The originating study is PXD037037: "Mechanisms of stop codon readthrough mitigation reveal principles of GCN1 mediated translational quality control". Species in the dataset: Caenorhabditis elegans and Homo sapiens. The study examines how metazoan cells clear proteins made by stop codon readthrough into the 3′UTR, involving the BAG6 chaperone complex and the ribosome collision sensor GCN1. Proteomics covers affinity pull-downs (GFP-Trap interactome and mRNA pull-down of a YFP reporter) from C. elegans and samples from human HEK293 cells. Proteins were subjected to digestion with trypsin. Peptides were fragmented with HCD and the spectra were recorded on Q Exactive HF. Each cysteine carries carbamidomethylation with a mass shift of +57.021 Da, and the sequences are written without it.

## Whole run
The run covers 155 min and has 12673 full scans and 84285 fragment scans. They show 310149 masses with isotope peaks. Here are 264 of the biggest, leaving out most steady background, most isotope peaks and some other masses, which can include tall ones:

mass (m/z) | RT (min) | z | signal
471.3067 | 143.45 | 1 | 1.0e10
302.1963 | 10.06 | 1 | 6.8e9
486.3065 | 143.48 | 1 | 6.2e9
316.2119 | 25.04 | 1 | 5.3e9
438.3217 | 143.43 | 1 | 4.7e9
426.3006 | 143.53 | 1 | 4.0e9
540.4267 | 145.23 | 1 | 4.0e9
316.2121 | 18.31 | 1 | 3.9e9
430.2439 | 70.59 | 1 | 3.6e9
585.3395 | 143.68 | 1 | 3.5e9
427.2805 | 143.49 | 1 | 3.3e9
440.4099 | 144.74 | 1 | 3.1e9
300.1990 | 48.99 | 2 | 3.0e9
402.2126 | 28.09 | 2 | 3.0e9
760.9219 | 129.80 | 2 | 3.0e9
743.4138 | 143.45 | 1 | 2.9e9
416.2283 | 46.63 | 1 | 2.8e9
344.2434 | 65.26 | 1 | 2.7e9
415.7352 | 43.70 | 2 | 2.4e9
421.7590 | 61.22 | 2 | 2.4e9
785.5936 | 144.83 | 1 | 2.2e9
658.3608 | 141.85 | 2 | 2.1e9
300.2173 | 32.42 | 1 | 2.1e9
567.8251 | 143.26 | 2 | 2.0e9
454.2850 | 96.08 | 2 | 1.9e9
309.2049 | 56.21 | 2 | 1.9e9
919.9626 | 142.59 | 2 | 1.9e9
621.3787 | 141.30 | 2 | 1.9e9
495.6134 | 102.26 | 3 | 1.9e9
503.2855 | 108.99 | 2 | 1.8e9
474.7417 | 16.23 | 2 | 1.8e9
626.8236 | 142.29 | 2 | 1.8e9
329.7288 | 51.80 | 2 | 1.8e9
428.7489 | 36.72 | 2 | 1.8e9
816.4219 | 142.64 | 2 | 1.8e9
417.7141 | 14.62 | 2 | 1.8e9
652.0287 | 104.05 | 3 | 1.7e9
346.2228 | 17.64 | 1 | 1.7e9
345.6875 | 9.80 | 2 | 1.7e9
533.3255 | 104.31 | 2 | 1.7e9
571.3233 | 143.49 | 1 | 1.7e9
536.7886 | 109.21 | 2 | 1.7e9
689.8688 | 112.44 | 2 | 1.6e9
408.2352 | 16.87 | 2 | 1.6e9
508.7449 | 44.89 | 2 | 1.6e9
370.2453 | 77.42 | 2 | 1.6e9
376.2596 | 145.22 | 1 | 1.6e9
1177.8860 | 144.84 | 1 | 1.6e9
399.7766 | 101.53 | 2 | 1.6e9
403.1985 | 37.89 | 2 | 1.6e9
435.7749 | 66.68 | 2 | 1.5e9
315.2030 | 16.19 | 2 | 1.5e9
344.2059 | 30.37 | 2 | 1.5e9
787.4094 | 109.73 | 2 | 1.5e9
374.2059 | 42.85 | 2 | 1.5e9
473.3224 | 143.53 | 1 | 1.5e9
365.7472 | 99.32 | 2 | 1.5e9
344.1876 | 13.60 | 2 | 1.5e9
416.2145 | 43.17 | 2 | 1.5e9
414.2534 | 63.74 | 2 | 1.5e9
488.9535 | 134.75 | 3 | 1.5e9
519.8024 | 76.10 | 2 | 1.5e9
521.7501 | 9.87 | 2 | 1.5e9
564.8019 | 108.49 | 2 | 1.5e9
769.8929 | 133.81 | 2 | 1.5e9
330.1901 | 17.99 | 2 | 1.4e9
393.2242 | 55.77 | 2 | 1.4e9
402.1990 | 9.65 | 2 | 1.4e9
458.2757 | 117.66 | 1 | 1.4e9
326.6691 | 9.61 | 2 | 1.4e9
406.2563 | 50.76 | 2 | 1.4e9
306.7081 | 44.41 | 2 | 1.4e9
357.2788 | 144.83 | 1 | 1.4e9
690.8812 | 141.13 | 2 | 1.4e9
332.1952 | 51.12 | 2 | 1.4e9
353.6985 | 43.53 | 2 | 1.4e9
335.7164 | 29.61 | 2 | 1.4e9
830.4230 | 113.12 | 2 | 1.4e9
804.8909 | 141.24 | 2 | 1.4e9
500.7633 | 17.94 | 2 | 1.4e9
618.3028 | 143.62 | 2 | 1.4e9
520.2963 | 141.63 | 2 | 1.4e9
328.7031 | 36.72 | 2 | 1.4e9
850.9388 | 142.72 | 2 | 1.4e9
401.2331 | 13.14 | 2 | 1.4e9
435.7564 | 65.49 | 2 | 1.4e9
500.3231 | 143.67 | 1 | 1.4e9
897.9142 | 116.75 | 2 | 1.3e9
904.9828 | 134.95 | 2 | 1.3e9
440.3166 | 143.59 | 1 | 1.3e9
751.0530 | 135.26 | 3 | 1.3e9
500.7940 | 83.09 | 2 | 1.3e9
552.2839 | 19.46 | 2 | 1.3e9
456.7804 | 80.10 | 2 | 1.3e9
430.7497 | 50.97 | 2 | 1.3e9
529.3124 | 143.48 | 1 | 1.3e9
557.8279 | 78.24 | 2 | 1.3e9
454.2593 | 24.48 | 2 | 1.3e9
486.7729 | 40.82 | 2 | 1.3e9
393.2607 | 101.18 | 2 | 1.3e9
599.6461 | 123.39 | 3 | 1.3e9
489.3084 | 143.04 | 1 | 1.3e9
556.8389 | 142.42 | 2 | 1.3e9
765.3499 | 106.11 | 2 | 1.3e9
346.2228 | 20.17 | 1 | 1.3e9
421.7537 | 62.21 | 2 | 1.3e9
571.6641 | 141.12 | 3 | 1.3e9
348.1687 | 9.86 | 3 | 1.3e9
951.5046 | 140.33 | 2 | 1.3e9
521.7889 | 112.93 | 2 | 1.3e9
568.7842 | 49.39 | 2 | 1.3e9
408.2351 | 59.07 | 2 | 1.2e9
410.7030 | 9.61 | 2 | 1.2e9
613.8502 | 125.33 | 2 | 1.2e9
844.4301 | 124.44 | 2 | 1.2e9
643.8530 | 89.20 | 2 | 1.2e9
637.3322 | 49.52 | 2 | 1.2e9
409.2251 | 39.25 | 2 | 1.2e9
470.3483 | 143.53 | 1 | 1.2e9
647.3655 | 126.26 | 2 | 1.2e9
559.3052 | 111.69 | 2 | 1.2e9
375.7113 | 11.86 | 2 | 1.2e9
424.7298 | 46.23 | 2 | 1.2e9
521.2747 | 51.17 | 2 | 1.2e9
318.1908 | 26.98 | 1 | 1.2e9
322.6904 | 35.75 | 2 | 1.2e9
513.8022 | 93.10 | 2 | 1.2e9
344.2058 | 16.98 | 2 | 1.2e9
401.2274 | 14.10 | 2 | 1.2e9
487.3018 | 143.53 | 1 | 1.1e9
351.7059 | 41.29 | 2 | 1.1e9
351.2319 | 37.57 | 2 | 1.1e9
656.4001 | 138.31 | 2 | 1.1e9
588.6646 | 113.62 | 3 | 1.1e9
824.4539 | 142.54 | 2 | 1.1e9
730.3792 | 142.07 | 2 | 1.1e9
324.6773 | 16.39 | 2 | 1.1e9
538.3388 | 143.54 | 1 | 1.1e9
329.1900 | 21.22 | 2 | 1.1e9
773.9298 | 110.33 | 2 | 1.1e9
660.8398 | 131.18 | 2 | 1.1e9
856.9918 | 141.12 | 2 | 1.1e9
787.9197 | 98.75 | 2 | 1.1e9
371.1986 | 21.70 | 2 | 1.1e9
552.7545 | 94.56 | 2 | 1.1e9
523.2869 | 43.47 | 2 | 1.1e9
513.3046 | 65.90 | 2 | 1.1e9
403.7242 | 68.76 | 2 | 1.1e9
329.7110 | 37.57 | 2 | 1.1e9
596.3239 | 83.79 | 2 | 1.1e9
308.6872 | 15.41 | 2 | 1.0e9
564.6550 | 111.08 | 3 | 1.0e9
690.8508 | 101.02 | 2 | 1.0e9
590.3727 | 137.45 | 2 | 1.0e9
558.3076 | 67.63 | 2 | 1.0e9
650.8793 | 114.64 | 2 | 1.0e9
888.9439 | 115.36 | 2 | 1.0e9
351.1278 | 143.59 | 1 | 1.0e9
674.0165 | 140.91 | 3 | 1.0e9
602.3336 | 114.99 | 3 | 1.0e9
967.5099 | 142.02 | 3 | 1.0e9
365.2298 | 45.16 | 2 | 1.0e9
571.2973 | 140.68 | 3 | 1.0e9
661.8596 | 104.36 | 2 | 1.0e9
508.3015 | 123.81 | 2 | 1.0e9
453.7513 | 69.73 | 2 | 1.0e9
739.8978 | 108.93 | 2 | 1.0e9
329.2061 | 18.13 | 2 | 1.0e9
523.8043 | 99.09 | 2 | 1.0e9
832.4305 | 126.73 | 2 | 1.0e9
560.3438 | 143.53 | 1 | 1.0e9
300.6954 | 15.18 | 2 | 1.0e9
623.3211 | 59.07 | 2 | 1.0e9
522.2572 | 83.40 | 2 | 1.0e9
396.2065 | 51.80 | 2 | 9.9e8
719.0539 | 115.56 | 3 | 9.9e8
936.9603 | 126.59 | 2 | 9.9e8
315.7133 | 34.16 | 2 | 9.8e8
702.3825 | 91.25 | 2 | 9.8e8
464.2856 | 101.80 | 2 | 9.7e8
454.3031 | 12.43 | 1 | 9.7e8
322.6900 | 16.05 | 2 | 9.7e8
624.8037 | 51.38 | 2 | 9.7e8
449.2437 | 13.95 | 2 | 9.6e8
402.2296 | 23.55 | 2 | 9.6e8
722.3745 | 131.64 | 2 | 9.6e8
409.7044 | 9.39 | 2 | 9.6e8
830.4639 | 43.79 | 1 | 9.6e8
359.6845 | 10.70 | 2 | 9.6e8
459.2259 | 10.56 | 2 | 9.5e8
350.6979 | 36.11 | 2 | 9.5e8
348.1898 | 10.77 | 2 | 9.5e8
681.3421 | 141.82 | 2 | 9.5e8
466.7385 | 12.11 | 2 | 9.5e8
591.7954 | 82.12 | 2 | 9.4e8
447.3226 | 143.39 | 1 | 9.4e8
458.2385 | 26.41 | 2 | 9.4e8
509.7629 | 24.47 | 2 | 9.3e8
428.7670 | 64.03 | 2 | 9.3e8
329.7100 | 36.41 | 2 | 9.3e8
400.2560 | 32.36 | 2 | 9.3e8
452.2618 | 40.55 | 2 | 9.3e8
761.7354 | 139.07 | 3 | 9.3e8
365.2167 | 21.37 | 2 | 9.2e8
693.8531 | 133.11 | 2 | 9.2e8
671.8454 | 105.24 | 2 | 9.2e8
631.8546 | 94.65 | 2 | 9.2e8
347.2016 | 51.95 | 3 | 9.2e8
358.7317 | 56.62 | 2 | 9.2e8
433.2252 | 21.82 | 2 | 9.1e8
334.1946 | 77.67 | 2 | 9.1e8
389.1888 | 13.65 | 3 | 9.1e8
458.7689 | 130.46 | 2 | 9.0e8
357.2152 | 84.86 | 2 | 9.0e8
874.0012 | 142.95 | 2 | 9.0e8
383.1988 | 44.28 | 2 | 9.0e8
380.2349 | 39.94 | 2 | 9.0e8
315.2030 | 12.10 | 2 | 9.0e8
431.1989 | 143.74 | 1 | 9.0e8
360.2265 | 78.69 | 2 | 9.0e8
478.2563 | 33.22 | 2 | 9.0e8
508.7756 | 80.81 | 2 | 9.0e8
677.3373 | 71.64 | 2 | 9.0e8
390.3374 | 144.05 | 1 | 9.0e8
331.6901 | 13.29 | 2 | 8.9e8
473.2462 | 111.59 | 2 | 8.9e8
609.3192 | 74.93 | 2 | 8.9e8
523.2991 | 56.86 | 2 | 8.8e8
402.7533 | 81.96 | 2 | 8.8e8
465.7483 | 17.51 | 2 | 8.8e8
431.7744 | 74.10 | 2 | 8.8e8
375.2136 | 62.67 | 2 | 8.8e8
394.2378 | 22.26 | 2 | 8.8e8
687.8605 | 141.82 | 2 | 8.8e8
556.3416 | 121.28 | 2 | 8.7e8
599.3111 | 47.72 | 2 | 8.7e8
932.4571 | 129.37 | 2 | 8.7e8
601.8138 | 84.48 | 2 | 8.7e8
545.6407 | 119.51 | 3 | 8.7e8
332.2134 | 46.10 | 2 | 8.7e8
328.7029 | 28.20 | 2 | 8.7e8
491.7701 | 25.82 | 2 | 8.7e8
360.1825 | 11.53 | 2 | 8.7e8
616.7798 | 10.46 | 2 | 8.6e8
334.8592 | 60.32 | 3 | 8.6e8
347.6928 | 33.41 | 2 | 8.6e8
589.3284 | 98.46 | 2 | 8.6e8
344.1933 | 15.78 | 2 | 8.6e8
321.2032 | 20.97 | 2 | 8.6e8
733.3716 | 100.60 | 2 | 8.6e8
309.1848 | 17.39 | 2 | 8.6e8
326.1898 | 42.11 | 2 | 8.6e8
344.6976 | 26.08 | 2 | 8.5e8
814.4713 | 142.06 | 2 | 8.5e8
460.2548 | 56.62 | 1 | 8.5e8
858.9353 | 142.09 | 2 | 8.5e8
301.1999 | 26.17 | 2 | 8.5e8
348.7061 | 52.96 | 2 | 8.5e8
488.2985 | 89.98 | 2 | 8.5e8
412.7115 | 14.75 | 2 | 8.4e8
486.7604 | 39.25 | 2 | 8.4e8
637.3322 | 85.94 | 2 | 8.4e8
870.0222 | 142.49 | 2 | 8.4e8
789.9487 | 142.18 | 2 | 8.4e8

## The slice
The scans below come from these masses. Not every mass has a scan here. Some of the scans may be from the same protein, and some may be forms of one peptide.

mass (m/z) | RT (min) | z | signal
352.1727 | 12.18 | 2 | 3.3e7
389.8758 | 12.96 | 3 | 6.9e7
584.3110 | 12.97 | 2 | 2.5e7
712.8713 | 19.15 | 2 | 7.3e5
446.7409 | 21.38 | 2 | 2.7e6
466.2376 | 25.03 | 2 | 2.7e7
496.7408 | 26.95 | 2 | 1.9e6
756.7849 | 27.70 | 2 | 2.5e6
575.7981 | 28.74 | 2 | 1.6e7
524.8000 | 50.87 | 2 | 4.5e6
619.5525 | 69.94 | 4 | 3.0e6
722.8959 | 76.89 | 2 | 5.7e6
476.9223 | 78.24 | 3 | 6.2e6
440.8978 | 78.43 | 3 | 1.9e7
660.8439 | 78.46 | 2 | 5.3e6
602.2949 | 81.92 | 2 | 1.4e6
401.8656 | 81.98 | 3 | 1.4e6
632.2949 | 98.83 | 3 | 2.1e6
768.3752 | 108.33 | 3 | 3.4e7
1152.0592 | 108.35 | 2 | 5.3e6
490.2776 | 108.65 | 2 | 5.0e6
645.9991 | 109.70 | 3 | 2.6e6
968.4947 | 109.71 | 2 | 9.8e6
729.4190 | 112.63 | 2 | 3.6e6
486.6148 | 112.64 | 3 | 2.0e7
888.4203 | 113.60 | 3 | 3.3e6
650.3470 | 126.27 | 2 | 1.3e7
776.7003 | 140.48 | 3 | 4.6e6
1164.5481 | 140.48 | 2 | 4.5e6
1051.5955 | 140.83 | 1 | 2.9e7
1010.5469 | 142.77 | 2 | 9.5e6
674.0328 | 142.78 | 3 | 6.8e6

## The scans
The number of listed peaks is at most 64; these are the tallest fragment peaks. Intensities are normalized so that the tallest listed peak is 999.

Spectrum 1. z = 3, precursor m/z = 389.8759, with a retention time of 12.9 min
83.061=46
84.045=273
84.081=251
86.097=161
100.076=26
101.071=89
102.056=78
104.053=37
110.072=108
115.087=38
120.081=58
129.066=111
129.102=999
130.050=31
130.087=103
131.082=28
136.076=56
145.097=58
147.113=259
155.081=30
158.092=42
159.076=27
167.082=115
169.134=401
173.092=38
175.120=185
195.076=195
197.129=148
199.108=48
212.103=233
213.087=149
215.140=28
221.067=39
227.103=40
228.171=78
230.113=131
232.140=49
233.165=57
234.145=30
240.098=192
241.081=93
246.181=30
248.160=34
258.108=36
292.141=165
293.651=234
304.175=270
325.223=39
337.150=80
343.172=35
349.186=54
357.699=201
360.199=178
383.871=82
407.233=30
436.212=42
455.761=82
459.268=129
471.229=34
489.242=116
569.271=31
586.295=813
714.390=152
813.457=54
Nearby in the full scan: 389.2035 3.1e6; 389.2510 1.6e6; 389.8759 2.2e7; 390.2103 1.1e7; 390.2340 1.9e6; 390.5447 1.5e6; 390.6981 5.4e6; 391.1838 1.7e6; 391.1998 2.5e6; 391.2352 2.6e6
Candidates, best first:
  QEPVKPEQGR: 99%
Protein: Ras-like GTP-binding protein rhoA (rho-1, Q22038)
Matched peaks: y5 (586.295); E-18 immonium (84.045); y8^3 (304.175); K-17 immonium (84.081); y5^2 (293.651); y6^2 (357.699); b2-18 (240.098); y1 (175.120); y3 (360.199); y6 (714.390); a2 (230.113); y4 (489.242); b2-17 (241.081); a1 (101.071); precursor-18^3 (383.871); y8^2 (455.761); b3-18 (337.150); E immonium (102.056); y6-17^2 (349.186); y7 (813.457); y2 (232.140); y1-17 (158.092); internal PVK (325.223); b2 (258.108); y3-17 (343.172); y4-18 (471.229); y5-17 (569.271); y7^2 (407.233)

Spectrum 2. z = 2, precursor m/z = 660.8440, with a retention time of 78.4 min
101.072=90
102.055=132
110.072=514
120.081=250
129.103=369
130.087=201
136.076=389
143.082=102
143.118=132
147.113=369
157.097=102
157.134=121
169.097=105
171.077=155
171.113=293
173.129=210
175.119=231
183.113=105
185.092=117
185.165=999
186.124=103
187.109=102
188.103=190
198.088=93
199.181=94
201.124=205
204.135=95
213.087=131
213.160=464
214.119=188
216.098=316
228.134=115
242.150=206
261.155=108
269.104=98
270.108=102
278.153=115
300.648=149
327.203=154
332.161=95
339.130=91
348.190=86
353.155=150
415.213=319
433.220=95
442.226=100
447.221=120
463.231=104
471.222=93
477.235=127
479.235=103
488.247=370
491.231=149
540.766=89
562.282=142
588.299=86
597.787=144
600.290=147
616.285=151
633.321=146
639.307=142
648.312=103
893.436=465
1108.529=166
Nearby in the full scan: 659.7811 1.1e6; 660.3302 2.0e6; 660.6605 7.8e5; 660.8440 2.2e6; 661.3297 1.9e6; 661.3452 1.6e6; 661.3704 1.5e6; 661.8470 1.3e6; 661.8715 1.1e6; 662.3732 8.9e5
Candidates, best first:
  IVNTPYAFHMK: 99%
Protein: Transmembrane 9 superfamily member (CELE_ZK858.6, B3WFW5)
Matched peaks: a2 (185.165); H immonium (110.072); y7 (893.436); b2 (213.160); Y immonium (136.076); y1-18 (129.103); y1 (147.113); y3 (415.213); internal NT (216.098); F immonium (120.081); y1-17 (130.087); internal NT-28 (188.103); internal VN (214.119); y9 (1108.529); b3 (327.203); internal PYAFH (616.285); y5 (633.321); y4 (562.282); y7^2 (447.221); y2 (278.153); internal VN-28 (186.124); internal PYA (332.161); internal NT-18 (198.088)

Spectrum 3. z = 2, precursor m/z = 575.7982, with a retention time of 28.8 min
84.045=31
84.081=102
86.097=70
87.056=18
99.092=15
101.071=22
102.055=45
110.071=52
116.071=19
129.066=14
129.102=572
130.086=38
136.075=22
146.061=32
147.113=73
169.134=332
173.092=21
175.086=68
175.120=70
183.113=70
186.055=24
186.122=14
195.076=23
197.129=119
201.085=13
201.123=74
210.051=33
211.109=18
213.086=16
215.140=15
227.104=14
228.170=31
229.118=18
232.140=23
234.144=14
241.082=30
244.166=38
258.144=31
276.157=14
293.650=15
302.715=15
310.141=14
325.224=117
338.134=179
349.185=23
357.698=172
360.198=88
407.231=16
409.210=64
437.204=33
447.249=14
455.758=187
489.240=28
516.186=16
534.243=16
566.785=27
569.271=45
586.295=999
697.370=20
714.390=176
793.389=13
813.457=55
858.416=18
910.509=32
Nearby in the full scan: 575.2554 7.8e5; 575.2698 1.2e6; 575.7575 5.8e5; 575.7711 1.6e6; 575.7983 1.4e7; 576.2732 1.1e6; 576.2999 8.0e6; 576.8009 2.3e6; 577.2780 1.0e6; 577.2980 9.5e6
Relative to scan 1, the neutral mass is about 17.02 Da lighter. The peaks in common include scan 1's y4, y5, y5^2, y6, y6^2, y7, y7^2 and y8^2. Shifted by that mass: that scan's b2 to 241.082.
Candidates, best first:
  [Gln->pyro-Glu]-QEPVKPEQGR: 99%
Protein: Ras-like GTP-binding protein rhoA (rho-1, Q22038)
Matched peaks: y5 (586.295); internal PV-28 (169.134); y8^2 (455.758); b3 (338.134); y6 (714.390); y6^2 (357.698); internal PV (197.129); internal PVK (325.224); K-17 immonium (84.081); y3 (360.198); y1 (175.120); a4 (409.210); y7 (813.457); y5-17 (569.271); E immonium (102.055); b4 (437.204); y8 (910.509); a1 (84.045); internal VK (228.170); b2 (241.082); y4 (489.240); precursor-18^2 (566.785); y2 (232.140); y6-17^2 (349.185); Q immonium (101.071); y7^2 (407.231); a2 (213.086); y5^2 (293.650); internal EP (227.104); a3 (310.141); y8-17^2 (447.249)

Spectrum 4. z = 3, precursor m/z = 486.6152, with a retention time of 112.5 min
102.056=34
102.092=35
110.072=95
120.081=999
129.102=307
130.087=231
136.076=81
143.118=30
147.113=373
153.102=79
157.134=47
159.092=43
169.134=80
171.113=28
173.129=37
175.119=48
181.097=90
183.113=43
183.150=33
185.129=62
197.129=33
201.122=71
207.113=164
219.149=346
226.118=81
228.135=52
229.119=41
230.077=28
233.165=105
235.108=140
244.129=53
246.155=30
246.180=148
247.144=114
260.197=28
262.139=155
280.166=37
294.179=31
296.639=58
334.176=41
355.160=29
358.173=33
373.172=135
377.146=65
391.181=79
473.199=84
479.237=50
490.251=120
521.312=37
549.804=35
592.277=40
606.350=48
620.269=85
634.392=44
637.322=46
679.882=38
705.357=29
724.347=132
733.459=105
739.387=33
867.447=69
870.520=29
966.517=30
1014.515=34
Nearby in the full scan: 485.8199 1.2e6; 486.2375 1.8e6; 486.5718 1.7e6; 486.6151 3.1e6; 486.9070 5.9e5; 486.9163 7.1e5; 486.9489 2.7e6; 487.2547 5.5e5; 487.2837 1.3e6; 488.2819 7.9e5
Candidates, best first:
  VFLNNHLQFVVK: 99%
Protein: Transmembrane 9 superfamily member (CELE_ZK858.6, B3WFW5)
Matched peaks: F immonium (120.081); y1 (147.113); a2 (219.149); y1-18 (129.102); y1-17 (130.087); y2 (246.180); b2 (247.144); y6 (733.459); H immonium (110.072); internal LN (228.135); internal LNNH (479.237); y10^2 (606.350); y11^2 (679.882); y3^2 (173.129); y9^2 (549.804); b8 (966.517); y7 (870.520)

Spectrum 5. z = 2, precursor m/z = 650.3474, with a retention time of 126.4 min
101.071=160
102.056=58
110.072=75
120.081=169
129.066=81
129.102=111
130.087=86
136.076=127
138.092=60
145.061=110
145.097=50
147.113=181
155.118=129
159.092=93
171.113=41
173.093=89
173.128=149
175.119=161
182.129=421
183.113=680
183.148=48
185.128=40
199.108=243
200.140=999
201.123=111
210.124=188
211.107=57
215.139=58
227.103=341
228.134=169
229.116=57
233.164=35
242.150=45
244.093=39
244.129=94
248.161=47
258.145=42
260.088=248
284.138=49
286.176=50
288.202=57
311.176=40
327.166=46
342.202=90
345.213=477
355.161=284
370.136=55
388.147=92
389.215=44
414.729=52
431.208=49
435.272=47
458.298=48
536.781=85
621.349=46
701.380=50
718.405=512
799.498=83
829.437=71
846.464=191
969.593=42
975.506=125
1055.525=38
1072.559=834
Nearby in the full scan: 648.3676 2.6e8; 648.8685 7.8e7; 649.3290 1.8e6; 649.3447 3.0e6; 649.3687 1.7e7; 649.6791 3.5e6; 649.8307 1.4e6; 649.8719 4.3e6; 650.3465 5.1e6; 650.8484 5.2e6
Candidates, best first:
  QVPEQPWFLR: 99%
Protein: Transmembrane 9 superfamily member (CELE_ZK858.6, B3WFW5)
Matched peaks: a2 (200.140); y8 (1072.559); y5 (718.405); internal PE (227.103); internal PEQ (355.161); internal PE-28 (199.108); y6 (846.464); b2-18 (210.124); F immonium (120.081); b2 (228.134); y1 (175.119); a1 (101.071); y7 (975.506); W immonium (159.092); y8^2 (536.781); y6-17 (829.437); E immonium (102.056); y2 (288.202); b2-17 (211.107); y5-17 (701.380); internal PWF (431.208); internal PW (284.138); y3 (435.272); y4 (621.349); y8-17 (1055.525)

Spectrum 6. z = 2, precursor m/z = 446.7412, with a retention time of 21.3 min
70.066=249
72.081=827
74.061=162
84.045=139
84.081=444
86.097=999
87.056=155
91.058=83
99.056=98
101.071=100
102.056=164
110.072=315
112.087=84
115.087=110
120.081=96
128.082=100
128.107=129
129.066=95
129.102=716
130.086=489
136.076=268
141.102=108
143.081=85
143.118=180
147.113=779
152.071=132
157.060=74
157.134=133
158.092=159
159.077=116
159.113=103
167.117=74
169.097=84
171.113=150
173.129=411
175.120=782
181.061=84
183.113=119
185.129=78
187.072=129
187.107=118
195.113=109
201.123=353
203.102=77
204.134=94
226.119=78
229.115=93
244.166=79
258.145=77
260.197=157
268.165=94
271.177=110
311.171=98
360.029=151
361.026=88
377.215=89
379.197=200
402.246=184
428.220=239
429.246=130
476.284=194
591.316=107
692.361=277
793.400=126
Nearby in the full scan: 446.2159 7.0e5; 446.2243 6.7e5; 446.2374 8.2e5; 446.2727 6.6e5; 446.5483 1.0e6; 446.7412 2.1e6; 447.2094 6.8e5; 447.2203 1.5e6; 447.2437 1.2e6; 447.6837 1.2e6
Candidates, best first:
  VTTDVTTR: 99%
Protein: Transmembrane matrix receptor MUP-4 (mup-4, Q21281)
Matched peaks: V immonium (72.081); y1 (175.120); a2 (173.129); b2 (201.123); y6 (692.361); y4 (476.284); T immonium (74.061); y1-17 (158.092); y7 (793.400); b2-18 (183.113); y5 (591.316); y3 (377.215); R-17 immonium (112.087)

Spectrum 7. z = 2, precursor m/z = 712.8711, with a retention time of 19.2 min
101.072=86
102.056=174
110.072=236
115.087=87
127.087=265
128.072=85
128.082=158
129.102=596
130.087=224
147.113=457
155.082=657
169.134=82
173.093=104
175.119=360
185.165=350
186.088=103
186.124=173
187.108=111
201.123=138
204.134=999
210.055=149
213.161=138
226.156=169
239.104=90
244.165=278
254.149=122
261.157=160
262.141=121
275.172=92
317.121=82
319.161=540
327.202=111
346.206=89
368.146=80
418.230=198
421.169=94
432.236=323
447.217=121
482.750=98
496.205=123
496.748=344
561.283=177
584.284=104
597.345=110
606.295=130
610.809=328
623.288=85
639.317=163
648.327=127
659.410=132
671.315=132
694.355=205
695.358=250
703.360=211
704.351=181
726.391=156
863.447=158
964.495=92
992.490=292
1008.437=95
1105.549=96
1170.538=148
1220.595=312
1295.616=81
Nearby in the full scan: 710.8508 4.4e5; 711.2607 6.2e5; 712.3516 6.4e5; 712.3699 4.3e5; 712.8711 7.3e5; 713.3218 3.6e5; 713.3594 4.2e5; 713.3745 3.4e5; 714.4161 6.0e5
Candidates, best first:
  VLNNREHELDGK selected as M+1: 99%
Protein: RNA-binding protein Musashi homolog 1 (msi-1, G5EFS2)
Matched peaks: y2 (204.134); y1-18 (129.102); y3 (319.161); y1 (147.113); a2 (185.165); b8^2 (496.748); b10^2 (610.809); b7^2 (432.236); b10 (1220.595); b8 (992.490); H immonium (110.072); y1-17 (130.087); precursor-18^2 (703.360); y5 (561.283); E immonium (102.056); y2-18 (186.124); b11^2 (639.317); b7 (863.447); b6 (726.391); b2 (213.161); y10^2 (606.295); y2-17 (187.108); b3 (327.202); b5 (597.345); a8 (964.495)

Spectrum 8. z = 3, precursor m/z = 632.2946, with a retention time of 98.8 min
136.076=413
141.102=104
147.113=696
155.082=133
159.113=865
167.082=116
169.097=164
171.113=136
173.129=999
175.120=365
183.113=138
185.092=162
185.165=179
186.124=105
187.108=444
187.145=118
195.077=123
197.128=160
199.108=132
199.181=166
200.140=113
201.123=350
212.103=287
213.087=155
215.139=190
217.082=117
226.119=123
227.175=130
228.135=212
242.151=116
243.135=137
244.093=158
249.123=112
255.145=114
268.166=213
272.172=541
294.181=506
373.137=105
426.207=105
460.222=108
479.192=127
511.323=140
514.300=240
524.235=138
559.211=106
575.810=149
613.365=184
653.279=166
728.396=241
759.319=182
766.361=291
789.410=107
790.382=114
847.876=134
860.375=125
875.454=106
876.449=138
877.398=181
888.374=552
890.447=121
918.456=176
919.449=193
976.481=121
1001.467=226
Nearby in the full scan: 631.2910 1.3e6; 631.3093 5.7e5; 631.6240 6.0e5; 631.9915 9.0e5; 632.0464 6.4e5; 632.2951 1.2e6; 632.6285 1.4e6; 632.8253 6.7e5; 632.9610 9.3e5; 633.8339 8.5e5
Candidates, best first:
  SIDDRGDEIQLEDDFK: 99%
Protein: Prion-like-(Q/N-rich)-domain-bearing protein (pqn-24, O01876)
Matched peaks: a2 (173.129); y1 (147.113); b8 (888.374); y2 (294.181); b2 (201.123); y6 (766.361); b9 (1001.467); b7 (759.319); y7-17 (877.398); y5 (653.279); b2-18 (183.113); y4 (524.235); y14^2 (847.876); a8 (860.375)

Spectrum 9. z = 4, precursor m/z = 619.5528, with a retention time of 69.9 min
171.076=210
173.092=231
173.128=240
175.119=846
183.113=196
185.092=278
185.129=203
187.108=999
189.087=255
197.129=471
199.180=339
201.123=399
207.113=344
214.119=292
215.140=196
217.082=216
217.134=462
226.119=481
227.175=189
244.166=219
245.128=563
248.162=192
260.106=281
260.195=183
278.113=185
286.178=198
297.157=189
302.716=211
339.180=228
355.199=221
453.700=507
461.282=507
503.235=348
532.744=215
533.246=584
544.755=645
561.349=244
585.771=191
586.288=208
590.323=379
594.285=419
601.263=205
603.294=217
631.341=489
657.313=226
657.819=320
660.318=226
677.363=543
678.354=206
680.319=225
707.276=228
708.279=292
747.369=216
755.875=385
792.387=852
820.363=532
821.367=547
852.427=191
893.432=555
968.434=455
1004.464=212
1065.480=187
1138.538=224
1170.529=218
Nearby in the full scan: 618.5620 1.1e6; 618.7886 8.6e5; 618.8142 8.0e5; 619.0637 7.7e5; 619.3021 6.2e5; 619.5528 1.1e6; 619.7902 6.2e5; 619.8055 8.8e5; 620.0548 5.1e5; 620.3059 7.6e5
Candidates, best first:
  VPQAIEDHDVTVNYTDSETGKR selected as M+1: 90%
Protein: Translocon-associated protein subunit beta (CELE_K08F4.3, Q21352)
Matched peaks: y7 (792.387); y1 (175.119); y8 (893.432); y6 (677.363); y4 (461.282); b2 (197.129); b11-18^2 (594.285); y5 (590.323); b9^2 (503.235); y6^2 (339.180); y10 (1170.529); b11^2 (603.294); y10^2 (585.771); internal PQA (297.157)

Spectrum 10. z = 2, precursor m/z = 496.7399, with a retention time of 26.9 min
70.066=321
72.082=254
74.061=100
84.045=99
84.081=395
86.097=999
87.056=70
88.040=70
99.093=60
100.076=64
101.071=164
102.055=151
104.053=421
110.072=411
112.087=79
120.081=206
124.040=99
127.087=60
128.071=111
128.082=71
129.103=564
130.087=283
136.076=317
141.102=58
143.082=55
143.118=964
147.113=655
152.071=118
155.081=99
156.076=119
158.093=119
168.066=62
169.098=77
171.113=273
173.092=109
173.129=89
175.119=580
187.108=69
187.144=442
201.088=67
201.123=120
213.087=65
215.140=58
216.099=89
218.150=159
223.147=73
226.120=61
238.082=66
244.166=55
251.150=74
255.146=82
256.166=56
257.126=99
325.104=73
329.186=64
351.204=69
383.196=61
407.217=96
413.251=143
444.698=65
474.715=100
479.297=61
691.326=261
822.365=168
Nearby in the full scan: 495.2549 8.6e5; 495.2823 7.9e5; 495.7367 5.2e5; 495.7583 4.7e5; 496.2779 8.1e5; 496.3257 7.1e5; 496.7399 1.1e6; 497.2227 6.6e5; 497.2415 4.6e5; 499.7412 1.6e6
Candidates, best first:
  GIMSQEEAK: 98%
Protein: 6-phosphofructo-2-kinase domain-containing protein (pfkb-1.1, Q9N590)
Matched peaks: L/I immonium (86.097); a2 (143.118); y1 (147.113); y1-18 (129.103); M immonium (104.053); K-17 immonium (84.081); y1-17 (130.087); b2 (171.113); y6 (691.326); y7 (822.365); Q immonium (101.071); y2 (218.150); E immonium (102.055); y2-17 (201.123); E-18 immonium (84.045)

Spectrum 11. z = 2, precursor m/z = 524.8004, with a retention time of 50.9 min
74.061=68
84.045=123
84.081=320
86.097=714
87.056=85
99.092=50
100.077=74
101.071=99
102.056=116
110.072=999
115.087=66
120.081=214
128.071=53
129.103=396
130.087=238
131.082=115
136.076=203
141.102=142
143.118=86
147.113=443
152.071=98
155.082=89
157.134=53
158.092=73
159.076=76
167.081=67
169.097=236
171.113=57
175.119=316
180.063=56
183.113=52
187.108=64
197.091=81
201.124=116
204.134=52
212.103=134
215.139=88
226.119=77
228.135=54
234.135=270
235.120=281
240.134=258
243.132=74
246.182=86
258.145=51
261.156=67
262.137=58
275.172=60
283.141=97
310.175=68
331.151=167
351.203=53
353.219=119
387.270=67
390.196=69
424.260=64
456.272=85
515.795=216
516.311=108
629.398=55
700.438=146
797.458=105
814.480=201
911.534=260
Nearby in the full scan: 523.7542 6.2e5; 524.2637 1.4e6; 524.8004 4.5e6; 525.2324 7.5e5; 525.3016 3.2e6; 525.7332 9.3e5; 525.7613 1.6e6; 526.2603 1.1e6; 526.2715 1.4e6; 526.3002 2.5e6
Candidates, best first:
  HPNAIELVR: 99%
Protein: PhosphoLipase A2 Group (plag-15, Q21515)
Matched peaks: H immonium (110.072); L/I immonium (86.097); y1 (175.119); b2 (235.120); y8 (911.534); precursor-18^2 (515.795); y7 (814.480); b3-18 (331.151); y6 (700.438); internal PN (212.103); E-18 immonium (84.045); E immonium (102.056); y4 (516.311); y7-17 (797.458); internal PNA (283.141); internal IE-28 (215.139); N immonium (87.056); y8^2 (456.272); internal IE (243.132); y1-17 (158.092); y3 (387.270); y5 (629.398)

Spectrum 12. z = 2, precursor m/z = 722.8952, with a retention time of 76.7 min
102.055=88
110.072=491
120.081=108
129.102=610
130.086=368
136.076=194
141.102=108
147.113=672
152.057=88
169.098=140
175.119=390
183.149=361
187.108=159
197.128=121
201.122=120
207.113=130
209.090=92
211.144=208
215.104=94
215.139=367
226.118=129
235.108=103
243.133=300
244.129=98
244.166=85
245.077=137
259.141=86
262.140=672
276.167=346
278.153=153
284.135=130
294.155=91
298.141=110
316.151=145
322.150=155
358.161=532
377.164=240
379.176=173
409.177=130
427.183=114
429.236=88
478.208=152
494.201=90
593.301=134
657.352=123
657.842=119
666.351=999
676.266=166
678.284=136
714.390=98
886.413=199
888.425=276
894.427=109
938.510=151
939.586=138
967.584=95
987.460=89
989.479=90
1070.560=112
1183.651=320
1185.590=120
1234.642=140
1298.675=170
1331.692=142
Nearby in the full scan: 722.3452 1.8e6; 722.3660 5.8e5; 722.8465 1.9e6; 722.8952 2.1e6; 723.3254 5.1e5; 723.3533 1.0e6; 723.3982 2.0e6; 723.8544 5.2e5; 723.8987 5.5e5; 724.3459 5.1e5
Candidates, best first:
  IPALRPYGVTDDK: 99%
Protein: NADH dehydrogenase [ubiquinone] 1 alpha subcomplex subunit 4 (CELE_Y11D7A.10, Q9U2R7)
Matched peaks: y12^2 (666.351); y1 (147.113); y2 (262.140); y1-18 (129.102); y1-17 (130.086); a2 (183.149); b11 (1183.651); y3 (377.164); b2 (211.144); Y immonium (136.076); b12 (1298.675); y4 (478.208); internal VTD (316.151); y12 (1331.692); y11 (1234.642); internal PA (169.098); y12-18^2 (657.352); internal VT (201.122); y12-17^2 (657.842); internal VTD-18 (298.141); y8 (894.427); internal PA-28 (141.102); y2-18 (244.129); precursor-17^2 (714.390); b9 (967.584)

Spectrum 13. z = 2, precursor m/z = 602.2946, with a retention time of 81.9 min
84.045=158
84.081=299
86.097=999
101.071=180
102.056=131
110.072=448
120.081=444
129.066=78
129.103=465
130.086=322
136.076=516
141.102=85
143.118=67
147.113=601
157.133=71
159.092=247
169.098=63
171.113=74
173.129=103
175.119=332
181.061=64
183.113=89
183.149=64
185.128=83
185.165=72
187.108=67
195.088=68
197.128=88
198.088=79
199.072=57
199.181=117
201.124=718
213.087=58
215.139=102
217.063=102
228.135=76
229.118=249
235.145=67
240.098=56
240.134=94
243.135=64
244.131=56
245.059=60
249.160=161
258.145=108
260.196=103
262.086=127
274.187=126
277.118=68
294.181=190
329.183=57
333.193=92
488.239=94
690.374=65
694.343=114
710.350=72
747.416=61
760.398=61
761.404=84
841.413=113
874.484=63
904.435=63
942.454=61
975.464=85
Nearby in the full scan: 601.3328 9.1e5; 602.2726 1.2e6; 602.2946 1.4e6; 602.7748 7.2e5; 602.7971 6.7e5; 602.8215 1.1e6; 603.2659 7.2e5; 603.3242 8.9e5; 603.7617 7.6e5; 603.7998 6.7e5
Candidates, best first:
  DLAGHTEFWK: 99%
Protein: 6-phosphofructo-2-kinase domain-containing protein (pfkb-1.1, Q9N590)
Matched peaks: L/I immonium (86.097); a2 (201.124); y1 (147.113); y1-18 (129.103); H immonium (110.072); F immonium (120.081); y1-17 (130.086); K-17 immonium (84.081); b2 (229.118); W immonium (159.092); internal AG-28 (101.071); E-18 immonium (84.045); E immonium (102.056); y8^2 (488.239); y2 (333.193); y8 (975.464); internal LA (185.128); internal AG (129.066); y5 (710.350); internal LA-28 (157.133); internal GH (195.088); internal EF (277.118); y7 (904.435)

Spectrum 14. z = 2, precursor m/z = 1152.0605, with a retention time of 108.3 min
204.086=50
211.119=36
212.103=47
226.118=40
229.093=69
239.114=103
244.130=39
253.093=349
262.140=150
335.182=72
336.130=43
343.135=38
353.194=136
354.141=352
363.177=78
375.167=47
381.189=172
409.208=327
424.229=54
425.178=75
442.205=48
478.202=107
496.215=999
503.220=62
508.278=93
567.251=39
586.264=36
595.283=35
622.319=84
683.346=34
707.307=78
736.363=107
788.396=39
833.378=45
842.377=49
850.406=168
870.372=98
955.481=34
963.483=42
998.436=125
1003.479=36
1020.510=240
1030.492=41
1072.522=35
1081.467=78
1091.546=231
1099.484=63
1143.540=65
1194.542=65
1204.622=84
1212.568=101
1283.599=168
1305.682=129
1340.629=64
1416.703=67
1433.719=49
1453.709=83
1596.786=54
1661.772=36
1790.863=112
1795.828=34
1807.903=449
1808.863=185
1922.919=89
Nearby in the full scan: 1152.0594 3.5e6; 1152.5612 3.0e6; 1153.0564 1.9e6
Candidates, best first:
  AATHDPNYQTLAGLNNNVFDK: 99%
Protein: Collagen triple helix repeat protein (CELE_F42H11.1, G5EBJ0)
Matched peaks: b5 (496.215); y16 (1807.903); internal THD (354.141); internal HD (253.093); y3 (409.208); y9 (1020.510); y10 (1091.546); b4 (381.189); b12 (1283.599); y7 (850.406); y2 (262.140); a4 (353.194); y12 (1305.682); b9 (998.436); y16-17 (1790.863); y6 (736.363); b5-18 (478.202); internal TH (239.114); b11 (1212.568); b8 (870.372); y4 (508.278); y17 (1922.919); y5 (622.319); y11 (1204.622); b14 (1453.709); b7 (707.307); b10-18 (1081.467); b4-18 (363.177); internal ATHD (425.178); internal NN (229.093); y13-17 (1416.703); precursor-17^2 (1143.540); b11-18 (1194.542); b13 (1340.629); b10 (1099.484); y14 (1596.786); a8 (842.377); y13 (1433.719); internal NNNV (442.205); internal PN (212.103); internal PNY (375.167); y7-17 (833.378); internal THD-18 (336.130); y8 (963.483); y18^2 (1030.492); b3-18 (226.118); b3 (244.130); internal NNN (343.135); internal TH-28 (211.119); y9-17 (1003.479); y19-17^2 (1072.522); b17 (1795.828)

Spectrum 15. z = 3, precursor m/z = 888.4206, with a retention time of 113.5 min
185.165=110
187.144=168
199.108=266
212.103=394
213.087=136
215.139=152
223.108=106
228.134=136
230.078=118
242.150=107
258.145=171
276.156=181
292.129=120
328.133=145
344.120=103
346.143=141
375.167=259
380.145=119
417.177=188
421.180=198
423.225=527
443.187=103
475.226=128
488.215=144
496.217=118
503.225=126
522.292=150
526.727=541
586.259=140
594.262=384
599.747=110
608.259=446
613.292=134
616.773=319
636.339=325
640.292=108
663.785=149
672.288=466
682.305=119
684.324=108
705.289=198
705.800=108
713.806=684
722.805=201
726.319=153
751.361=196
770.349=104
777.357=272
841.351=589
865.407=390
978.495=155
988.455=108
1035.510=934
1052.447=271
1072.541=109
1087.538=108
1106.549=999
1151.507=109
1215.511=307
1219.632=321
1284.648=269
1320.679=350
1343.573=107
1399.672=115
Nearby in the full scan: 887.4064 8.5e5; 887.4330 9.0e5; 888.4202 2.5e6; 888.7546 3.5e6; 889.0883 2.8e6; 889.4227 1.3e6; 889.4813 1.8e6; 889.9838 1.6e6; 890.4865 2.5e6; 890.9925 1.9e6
Candidates, best first:
  PTM[Oxidation]AATHDPNYQTLAGLNDNVFEK: 90%
Matched peaks: y10 (1106.549); y9 (1035.510); b13-18^2 (713.806); b8 (841.351); b10^2 (526.727); y3 (423.225); b12^2 (672.288); b11^2 (608.259); internal PN (212.103); y7 (865.407); y12 (1320.679); y5 (636.339); y11 (1219.632); b11 (1215.511); b8-64 (777.357); b10 (1052.447); b2 (199.108); internal PNY (375.167); b13^2 (722.805); b8^2 (421.180); y6 (751.361); b4 (417.177); y2 (276.156); y2-18 (258.145); internal TL-28 (187.144); y8 (978.495); b7 (726.319); internal TL (215.139); y4 (522.292); b3-18 (328.133); b5 (488.215); b3 (346.143); internal DP (213.087); internal LN (228.134); internal PNYQ (503.225); internal YQ (292.129); internal ND (230.078); b11-17^2 (599.747); b11-64 (1151.507); b10-64 (988.455); b12 (1343.573); internal LAG (242.150); b14-18^2 (770.349); internal NDN (344.120); internal NDNV (443.187)

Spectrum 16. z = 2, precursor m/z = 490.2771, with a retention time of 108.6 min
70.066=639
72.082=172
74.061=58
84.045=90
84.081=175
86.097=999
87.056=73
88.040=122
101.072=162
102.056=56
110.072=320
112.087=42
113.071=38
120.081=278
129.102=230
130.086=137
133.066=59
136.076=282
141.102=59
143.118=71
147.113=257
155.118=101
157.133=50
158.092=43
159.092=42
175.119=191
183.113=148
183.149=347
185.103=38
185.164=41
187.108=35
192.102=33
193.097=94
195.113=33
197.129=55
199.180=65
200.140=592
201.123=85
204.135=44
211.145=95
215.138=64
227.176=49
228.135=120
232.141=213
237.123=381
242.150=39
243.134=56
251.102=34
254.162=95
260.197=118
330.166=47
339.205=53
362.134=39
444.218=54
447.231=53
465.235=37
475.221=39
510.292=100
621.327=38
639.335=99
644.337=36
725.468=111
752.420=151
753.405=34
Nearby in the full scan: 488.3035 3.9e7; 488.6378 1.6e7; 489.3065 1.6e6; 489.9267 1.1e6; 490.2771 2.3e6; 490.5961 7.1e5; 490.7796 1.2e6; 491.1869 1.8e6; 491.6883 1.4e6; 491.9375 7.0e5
Candidates, best first:
  NLLESYLK: 98%
Protein: dolichyl-P-Man:Man5GlcNAc2-PP-dolichol alpha-1,3-mannosyltransferase (algn-3, E5QCI3)
Matched peaks: L/I immonium (86.097); a2 (200.140); Y immonium (136.076); y1 (147.113); y1-18 (129.102); K-17 immonium (84.081); y6 (752.420); y1-17 (130.086); b2 (228.135); y2 (260.197); y4 (510.292); y5 (639.335); E-18 immonium (84.045); a1 (87.056); E immonium (102.056); internal LES (330.166); y5-18 (621.327)

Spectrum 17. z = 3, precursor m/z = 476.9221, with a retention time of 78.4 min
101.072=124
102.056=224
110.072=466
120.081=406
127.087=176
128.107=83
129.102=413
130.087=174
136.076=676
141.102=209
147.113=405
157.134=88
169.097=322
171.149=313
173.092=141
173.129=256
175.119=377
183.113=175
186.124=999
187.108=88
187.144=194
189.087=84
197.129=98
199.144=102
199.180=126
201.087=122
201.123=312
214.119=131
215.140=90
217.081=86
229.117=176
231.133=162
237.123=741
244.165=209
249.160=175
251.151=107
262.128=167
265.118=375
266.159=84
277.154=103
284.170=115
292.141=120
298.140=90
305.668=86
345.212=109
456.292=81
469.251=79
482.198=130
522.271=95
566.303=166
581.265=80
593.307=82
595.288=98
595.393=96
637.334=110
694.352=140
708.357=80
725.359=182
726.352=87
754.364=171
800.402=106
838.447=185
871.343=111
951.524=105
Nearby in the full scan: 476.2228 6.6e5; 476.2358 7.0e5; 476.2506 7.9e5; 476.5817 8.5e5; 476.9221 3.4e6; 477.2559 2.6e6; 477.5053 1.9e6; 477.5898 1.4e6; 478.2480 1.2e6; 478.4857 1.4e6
Candidates, best first:
  NVTYLLDGAHTPK: 99%
Protein: Putative folylpolyglutamate synthase (F25B5.6, Q09509)
Matched peaks: a2 (186.124); Y immonium (136.076); H immonium (110.072); y1-18 (129.102); y1 (147.113); y2 (244.165); y8 (838.447); y7 (725.359); y1-17 (130.087); b2 (214.119); y3 (345.212); y9 (951.524); b3-17 (298.140); y6^2 (305.668)

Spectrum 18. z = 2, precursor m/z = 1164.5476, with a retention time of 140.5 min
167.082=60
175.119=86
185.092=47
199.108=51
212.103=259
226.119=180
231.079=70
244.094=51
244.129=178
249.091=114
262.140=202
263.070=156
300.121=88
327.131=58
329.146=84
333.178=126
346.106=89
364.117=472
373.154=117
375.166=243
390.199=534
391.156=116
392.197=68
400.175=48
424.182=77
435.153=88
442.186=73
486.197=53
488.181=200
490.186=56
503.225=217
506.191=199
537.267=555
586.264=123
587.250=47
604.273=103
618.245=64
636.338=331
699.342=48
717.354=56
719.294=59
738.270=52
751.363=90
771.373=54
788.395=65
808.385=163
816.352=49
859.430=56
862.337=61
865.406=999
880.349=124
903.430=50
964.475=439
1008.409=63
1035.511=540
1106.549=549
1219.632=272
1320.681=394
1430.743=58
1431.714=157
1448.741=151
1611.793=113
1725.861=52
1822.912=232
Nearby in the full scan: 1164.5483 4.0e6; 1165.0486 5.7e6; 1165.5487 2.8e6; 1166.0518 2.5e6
Candidates, best first:
  AATM[Oxidation]DPNYQTLAAVGGDVFGADK: 99%
Protein: Collagen triple helix repeat protein (CELE_F42H11.1, G5EBJ0)
Matched peaks: y9 (865.406); y5 (537.267); y12 (1106.549); y11 (1035.511); y4 (390.199); internal TM[Oxidation]D (364.117); y10 (964.475); y14 (1320.681); y6 (636.338); y13 (1219.632); internal PN (212.103); internal PNY (375.166); y18 (1822.912); internal PNYQ (503.225); y2 (262.140); b5-18 (488.181); b5 (506.191); b3-18 (226.119); b3 (244.129); y8 (808.385); y15-17 (1431.714); internal M[Oxidation]D (263.070); y15 (1448.741); y3 (333.178); b8 (880.349); b4-18 (373.154); internal TM[Oxidation] (249.091); y16 (1611.793); internal PNYQT (604.273); y7 (751.363); internal TM[Oxidation]D-18 (346.106); internal ATM[Oxidation]D (435.153); internal VGGD (329.146); internal TM[Oxidation]-18 (231.079); b9 (1008.409); b8-18 (862.337); internal DPN (327.131); internal PNYQTL (717.354); y17 (1725.861); internal GAD (244.094); b8-64 (816.352)

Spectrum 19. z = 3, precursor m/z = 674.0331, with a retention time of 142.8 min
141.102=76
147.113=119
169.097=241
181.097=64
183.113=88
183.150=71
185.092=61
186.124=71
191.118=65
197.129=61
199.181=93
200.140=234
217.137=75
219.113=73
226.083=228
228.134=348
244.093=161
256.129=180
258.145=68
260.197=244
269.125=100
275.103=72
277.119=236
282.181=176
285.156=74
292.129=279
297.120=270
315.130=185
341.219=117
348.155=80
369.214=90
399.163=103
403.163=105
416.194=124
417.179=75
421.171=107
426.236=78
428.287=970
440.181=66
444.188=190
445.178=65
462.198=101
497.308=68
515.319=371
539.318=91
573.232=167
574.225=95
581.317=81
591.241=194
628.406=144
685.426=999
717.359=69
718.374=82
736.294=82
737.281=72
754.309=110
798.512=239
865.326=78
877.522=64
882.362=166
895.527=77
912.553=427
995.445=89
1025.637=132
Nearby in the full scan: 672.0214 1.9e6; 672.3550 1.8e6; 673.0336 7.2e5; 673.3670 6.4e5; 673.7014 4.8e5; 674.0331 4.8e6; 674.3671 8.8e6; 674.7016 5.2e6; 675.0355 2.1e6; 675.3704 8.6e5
Candidates, best first:
  ENAFEYQIINIGLSPALK: 99%
Protein: Translocon-associated protein subunit beta (CELE_K08F4.3, Q21352)
Matched peaks: y7 (685.426); y4 (428.287); y9 (912.553); y5 (515.319); internal IN (228.134); internal YQ (292.129); b3-18 (297.120); y2 (260.197); internal PA (169.097); y8 (798.512); internal FE (277.119); internal IN-28 (200.140); b2-18 (226.083); b5 (591.241); b4-18 (444.188); b3 (315.130); internal SPA (256.129); internal PAL (282.181); b5-18 (573.232); b7 (882.362); b2 (244.093); y6 (628.406); y10 (1025.637); y1 (147.113); internal IIN (341.219); b6 (754.309); internal EYQ (421.171); internal EYQ-18 (403.163); b4 (462.198); internal LSPA (369.214); b8 (995.445); b6-18 (736.294); internal AFE (348.155); y9-17 (895.527); internal PA-28 (141.102); internal NIG (285.156); internal AF (219.113); b6-17 (737.281); y5-18 (497.308); internal GLS (258.145); internal FEY (440.181); internal AF-28 (191.118); internal SP (185.092)

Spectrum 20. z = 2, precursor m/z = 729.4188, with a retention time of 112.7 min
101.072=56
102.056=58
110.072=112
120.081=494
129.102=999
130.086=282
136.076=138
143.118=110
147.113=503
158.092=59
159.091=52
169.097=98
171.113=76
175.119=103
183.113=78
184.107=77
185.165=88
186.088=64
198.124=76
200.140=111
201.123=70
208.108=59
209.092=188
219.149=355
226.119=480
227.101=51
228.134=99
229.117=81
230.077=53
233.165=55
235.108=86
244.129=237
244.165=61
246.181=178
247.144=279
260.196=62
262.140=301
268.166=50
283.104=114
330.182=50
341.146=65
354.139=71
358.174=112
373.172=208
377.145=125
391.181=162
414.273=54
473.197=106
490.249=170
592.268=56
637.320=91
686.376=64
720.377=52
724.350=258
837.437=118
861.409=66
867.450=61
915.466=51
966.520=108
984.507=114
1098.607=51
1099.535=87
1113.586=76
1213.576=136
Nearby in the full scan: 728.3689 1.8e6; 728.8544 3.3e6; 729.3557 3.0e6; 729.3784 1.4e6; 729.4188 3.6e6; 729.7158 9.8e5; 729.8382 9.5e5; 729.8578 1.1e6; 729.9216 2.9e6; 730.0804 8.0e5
Same neutral mass as scan 4, at another charge and at about the same time. Recurring here: scan 4's b2, b8, y1 and y2.
Candidates, best first:
  VFLNNHLQFVVK: 99%
Protein: Transmembrane 9 superfamily member (CELE_ZK858.6, B3WFW5)
Matched peaks: y1-18 (129.102); y1 (147.113); F immonium (120.081); a2 (219.149); y1-17 (130.086); b2 (247.144); y2 (246.181); H immonium (110.072); b8 (966.520); b9 (1113.586); Q immonium (101.072); y9 (1098.607)

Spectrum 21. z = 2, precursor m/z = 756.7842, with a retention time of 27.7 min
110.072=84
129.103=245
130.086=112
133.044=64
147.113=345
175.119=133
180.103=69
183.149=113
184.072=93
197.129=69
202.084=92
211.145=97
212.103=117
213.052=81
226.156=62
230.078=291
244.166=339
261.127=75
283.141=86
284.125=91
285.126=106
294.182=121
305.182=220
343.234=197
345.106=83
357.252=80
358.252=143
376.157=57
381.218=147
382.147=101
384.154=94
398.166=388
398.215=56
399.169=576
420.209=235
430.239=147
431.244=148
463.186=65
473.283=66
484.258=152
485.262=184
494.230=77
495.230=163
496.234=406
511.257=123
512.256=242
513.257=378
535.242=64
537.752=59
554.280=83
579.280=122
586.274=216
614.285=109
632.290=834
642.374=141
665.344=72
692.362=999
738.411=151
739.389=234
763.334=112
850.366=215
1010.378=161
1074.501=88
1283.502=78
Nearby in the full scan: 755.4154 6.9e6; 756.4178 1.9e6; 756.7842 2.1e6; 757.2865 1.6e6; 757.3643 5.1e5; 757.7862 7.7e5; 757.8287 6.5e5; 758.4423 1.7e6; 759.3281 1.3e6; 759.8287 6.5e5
Candidates, best first:
  NDDGTCSMPDDGTK: 99%
Protein: Transmembrane 9 superfamily member (CELE_ZK858.6, B3WFW5)
Matched peaks: y6 (632.290); y1 (147.113); b2 (230.078); y1-18 (129.103); y4 (420.209); y3 (305.182); y8 (850.366); y9 (1010.378); y7 (763.334); y1-17 (130.086); y6-18 (614.285); a2 (202.084); b3 (345.106); b2-17 (213.052); y12 (1283.502); y5 (535.242); C(cam) immonium (133.044)

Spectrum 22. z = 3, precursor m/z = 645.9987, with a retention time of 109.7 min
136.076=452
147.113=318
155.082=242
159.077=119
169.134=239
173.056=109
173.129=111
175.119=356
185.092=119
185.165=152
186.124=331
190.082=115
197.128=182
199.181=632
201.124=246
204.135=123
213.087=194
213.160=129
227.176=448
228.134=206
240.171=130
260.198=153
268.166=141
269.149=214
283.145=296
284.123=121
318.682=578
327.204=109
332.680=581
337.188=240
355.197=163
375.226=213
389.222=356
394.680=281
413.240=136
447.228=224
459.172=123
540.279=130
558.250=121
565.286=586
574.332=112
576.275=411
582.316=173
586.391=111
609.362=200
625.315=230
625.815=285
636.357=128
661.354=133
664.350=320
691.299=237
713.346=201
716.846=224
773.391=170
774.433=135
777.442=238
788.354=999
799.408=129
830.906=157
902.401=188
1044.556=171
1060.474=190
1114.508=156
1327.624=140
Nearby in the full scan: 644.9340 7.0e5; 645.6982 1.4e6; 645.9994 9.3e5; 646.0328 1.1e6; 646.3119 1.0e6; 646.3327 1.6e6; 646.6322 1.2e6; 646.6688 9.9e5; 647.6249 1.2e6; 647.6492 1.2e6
Candidates, best first:
  LLADPVPGISANPDESNAR: 99%
Protein: Ubiquitin-conjugating enzyme E2 13 (ubc-13, Q95XX0)
Matched peaks: y7 (788.354); a2 (199.181); b2 (227.176); y5 (576.275); y1 (175.119); y7^2 (394.680); y6 (691.299); y4 (447.228); b6 (609.362); y10 (1060.474); y8 (902.401); internal PGIS (355.197); internal PGI (268.166); y13 (1327.624); b4 (413.240); internal PGISAN (540.279); internal ADP (284.123)

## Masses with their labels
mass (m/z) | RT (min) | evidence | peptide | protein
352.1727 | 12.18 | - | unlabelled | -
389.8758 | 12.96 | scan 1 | QEPVKPEQGR | rho-1
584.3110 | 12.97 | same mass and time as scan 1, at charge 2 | QEPVKPEQGR | rho-1
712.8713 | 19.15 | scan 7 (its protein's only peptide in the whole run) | VLNNREHELDGK selected as M+1 | msi-1 (rests on one peptide)
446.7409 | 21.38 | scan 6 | VTTDVTTR | mup-4
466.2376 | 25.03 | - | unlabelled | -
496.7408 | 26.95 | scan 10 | GIMSQEEAK | pfkb-1.1
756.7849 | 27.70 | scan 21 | NDDGTCSMPDDGTK | Transmembrane 9 superfamily member (B3WFW5)
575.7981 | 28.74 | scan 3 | [Gln->pyro-Glu]-QEPVKPEQGR | rho-1
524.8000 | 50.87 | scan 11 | HPNAIELVR | plag-15
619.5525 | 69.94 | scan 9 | VPQAIEDHDVTVNYTDSETGKR selected as M+1 | Translocon-associated protein subunit beta (Q21352)
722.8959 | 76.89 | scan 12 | IPALRPYGVTDDK | NADH dehydrogenase [ubiquinone] 1 alpha subcomplex subunit 4 (Q9U2R7)
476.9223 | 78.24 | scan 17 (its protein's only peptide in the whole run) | NVTYLLDGAHTPK | F25B5.6 (rests on one peptide)
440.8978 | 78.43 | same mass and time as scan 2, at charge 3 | IVNTPYAFHMK | Transmembrane 9 superfamily member (B3WFW5)
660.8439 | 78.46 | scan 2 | IVNTPYAFHMK | Transmembrane 9 superfamily member (B3WFW5)
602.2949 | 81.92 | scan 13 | DLAGHTEFWK | pfkb-1.1
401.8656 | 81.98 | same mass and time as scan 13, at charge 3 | DLAGHTEFWK | pfkb-1.1
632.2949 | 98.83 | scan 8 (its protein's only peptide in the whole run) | SIDDRGDEIQLEDDFK | pqn-24 (rests on one peptide)
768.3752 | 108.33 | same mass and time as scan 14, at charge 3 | AATHDPNYQTLAGLNNNVFDK | Collagen triple helix repeat protein (G5EBJ0)
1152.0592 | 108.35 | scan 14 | AATHDPNYQTLAGLNNNVFDK | Collagen triple helix repeat protein (G5EBJ0)
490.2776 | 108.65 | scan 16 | NLLESYLK | algn-3
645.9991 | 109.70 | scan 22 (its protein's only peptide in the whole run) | LLADPVPGISANPDESNAR | ubc-13 (rests on one peptide)
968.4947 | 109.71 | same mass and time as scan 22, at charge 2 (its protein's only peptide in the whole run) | LLADPVPGISANPDESNAR | ubc-13 (rests on one peptide)
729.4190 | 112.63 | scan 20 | VFLNNHLQFVVK | Transmembrane 9 superfamily member (B3WFW5)
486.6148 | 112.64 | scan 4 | VFLNNHLQFVVK | Transmembrane 9 superfamily member (B3WFW5)
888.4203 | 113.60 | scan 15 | PTM[Oxidation]AATHDPNYQTLAGLNDNVFEK | -
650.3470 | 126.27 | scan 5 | QVPEQPWFLR | Transmembrane 9 superfamily member (B3WFW5)
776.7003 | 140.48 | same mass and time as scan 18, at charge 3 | AATM[Oxidation]DPNYQTLAAVGGDVFGADK | Collagen triple helix repeat protein (G5EBJ0)
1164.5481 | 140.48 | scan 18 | AATM[Oxidation]DPNYQTLAAVGGDVFGADK | Collagen triple helix repeat protein (G5EBJ0)
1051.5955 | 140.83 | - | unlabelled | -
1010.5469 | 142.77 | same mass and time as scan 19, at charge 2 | ENAFEYQIINIGLSPALK | Translocon-associated protein subunit beta (Q21352)
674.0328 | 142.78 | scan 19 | ENAFEYQIINIGLSPALK | Translocon-associated protein subunit beta (Q21352)

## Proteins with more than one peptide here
- Scans 2, 4, 5, 20 and 21: 4 peptides of Transmembrane 9 superfamily member (CELE_ZK858.6, B3WFW5). These scans cover residues 122-132, 201-212, 238-251 and 503-512 of its 656 residues.
- Scans 9 and 19: 2 peptides of Translocon-associated protein subunit beta (CELE_K08F4.3, Q21352). These scans cover residues 36-53 and 97-118 of its 182 residues.
- Scans 10 and 13: 2 peptides of 6-phosphofructo-2-kinase domain-containing protein (pfkb-1.1, Q9N590). These scans cover residues 177-185 and 313-322 of its 450 residues.
- Scans 14 and 18: 2 peptides of Collagen triple helix repeat protein (CELE_F42H11.1, G5EBJ0). These scans cover residues 197-217 and 332-354 of its 357 residues.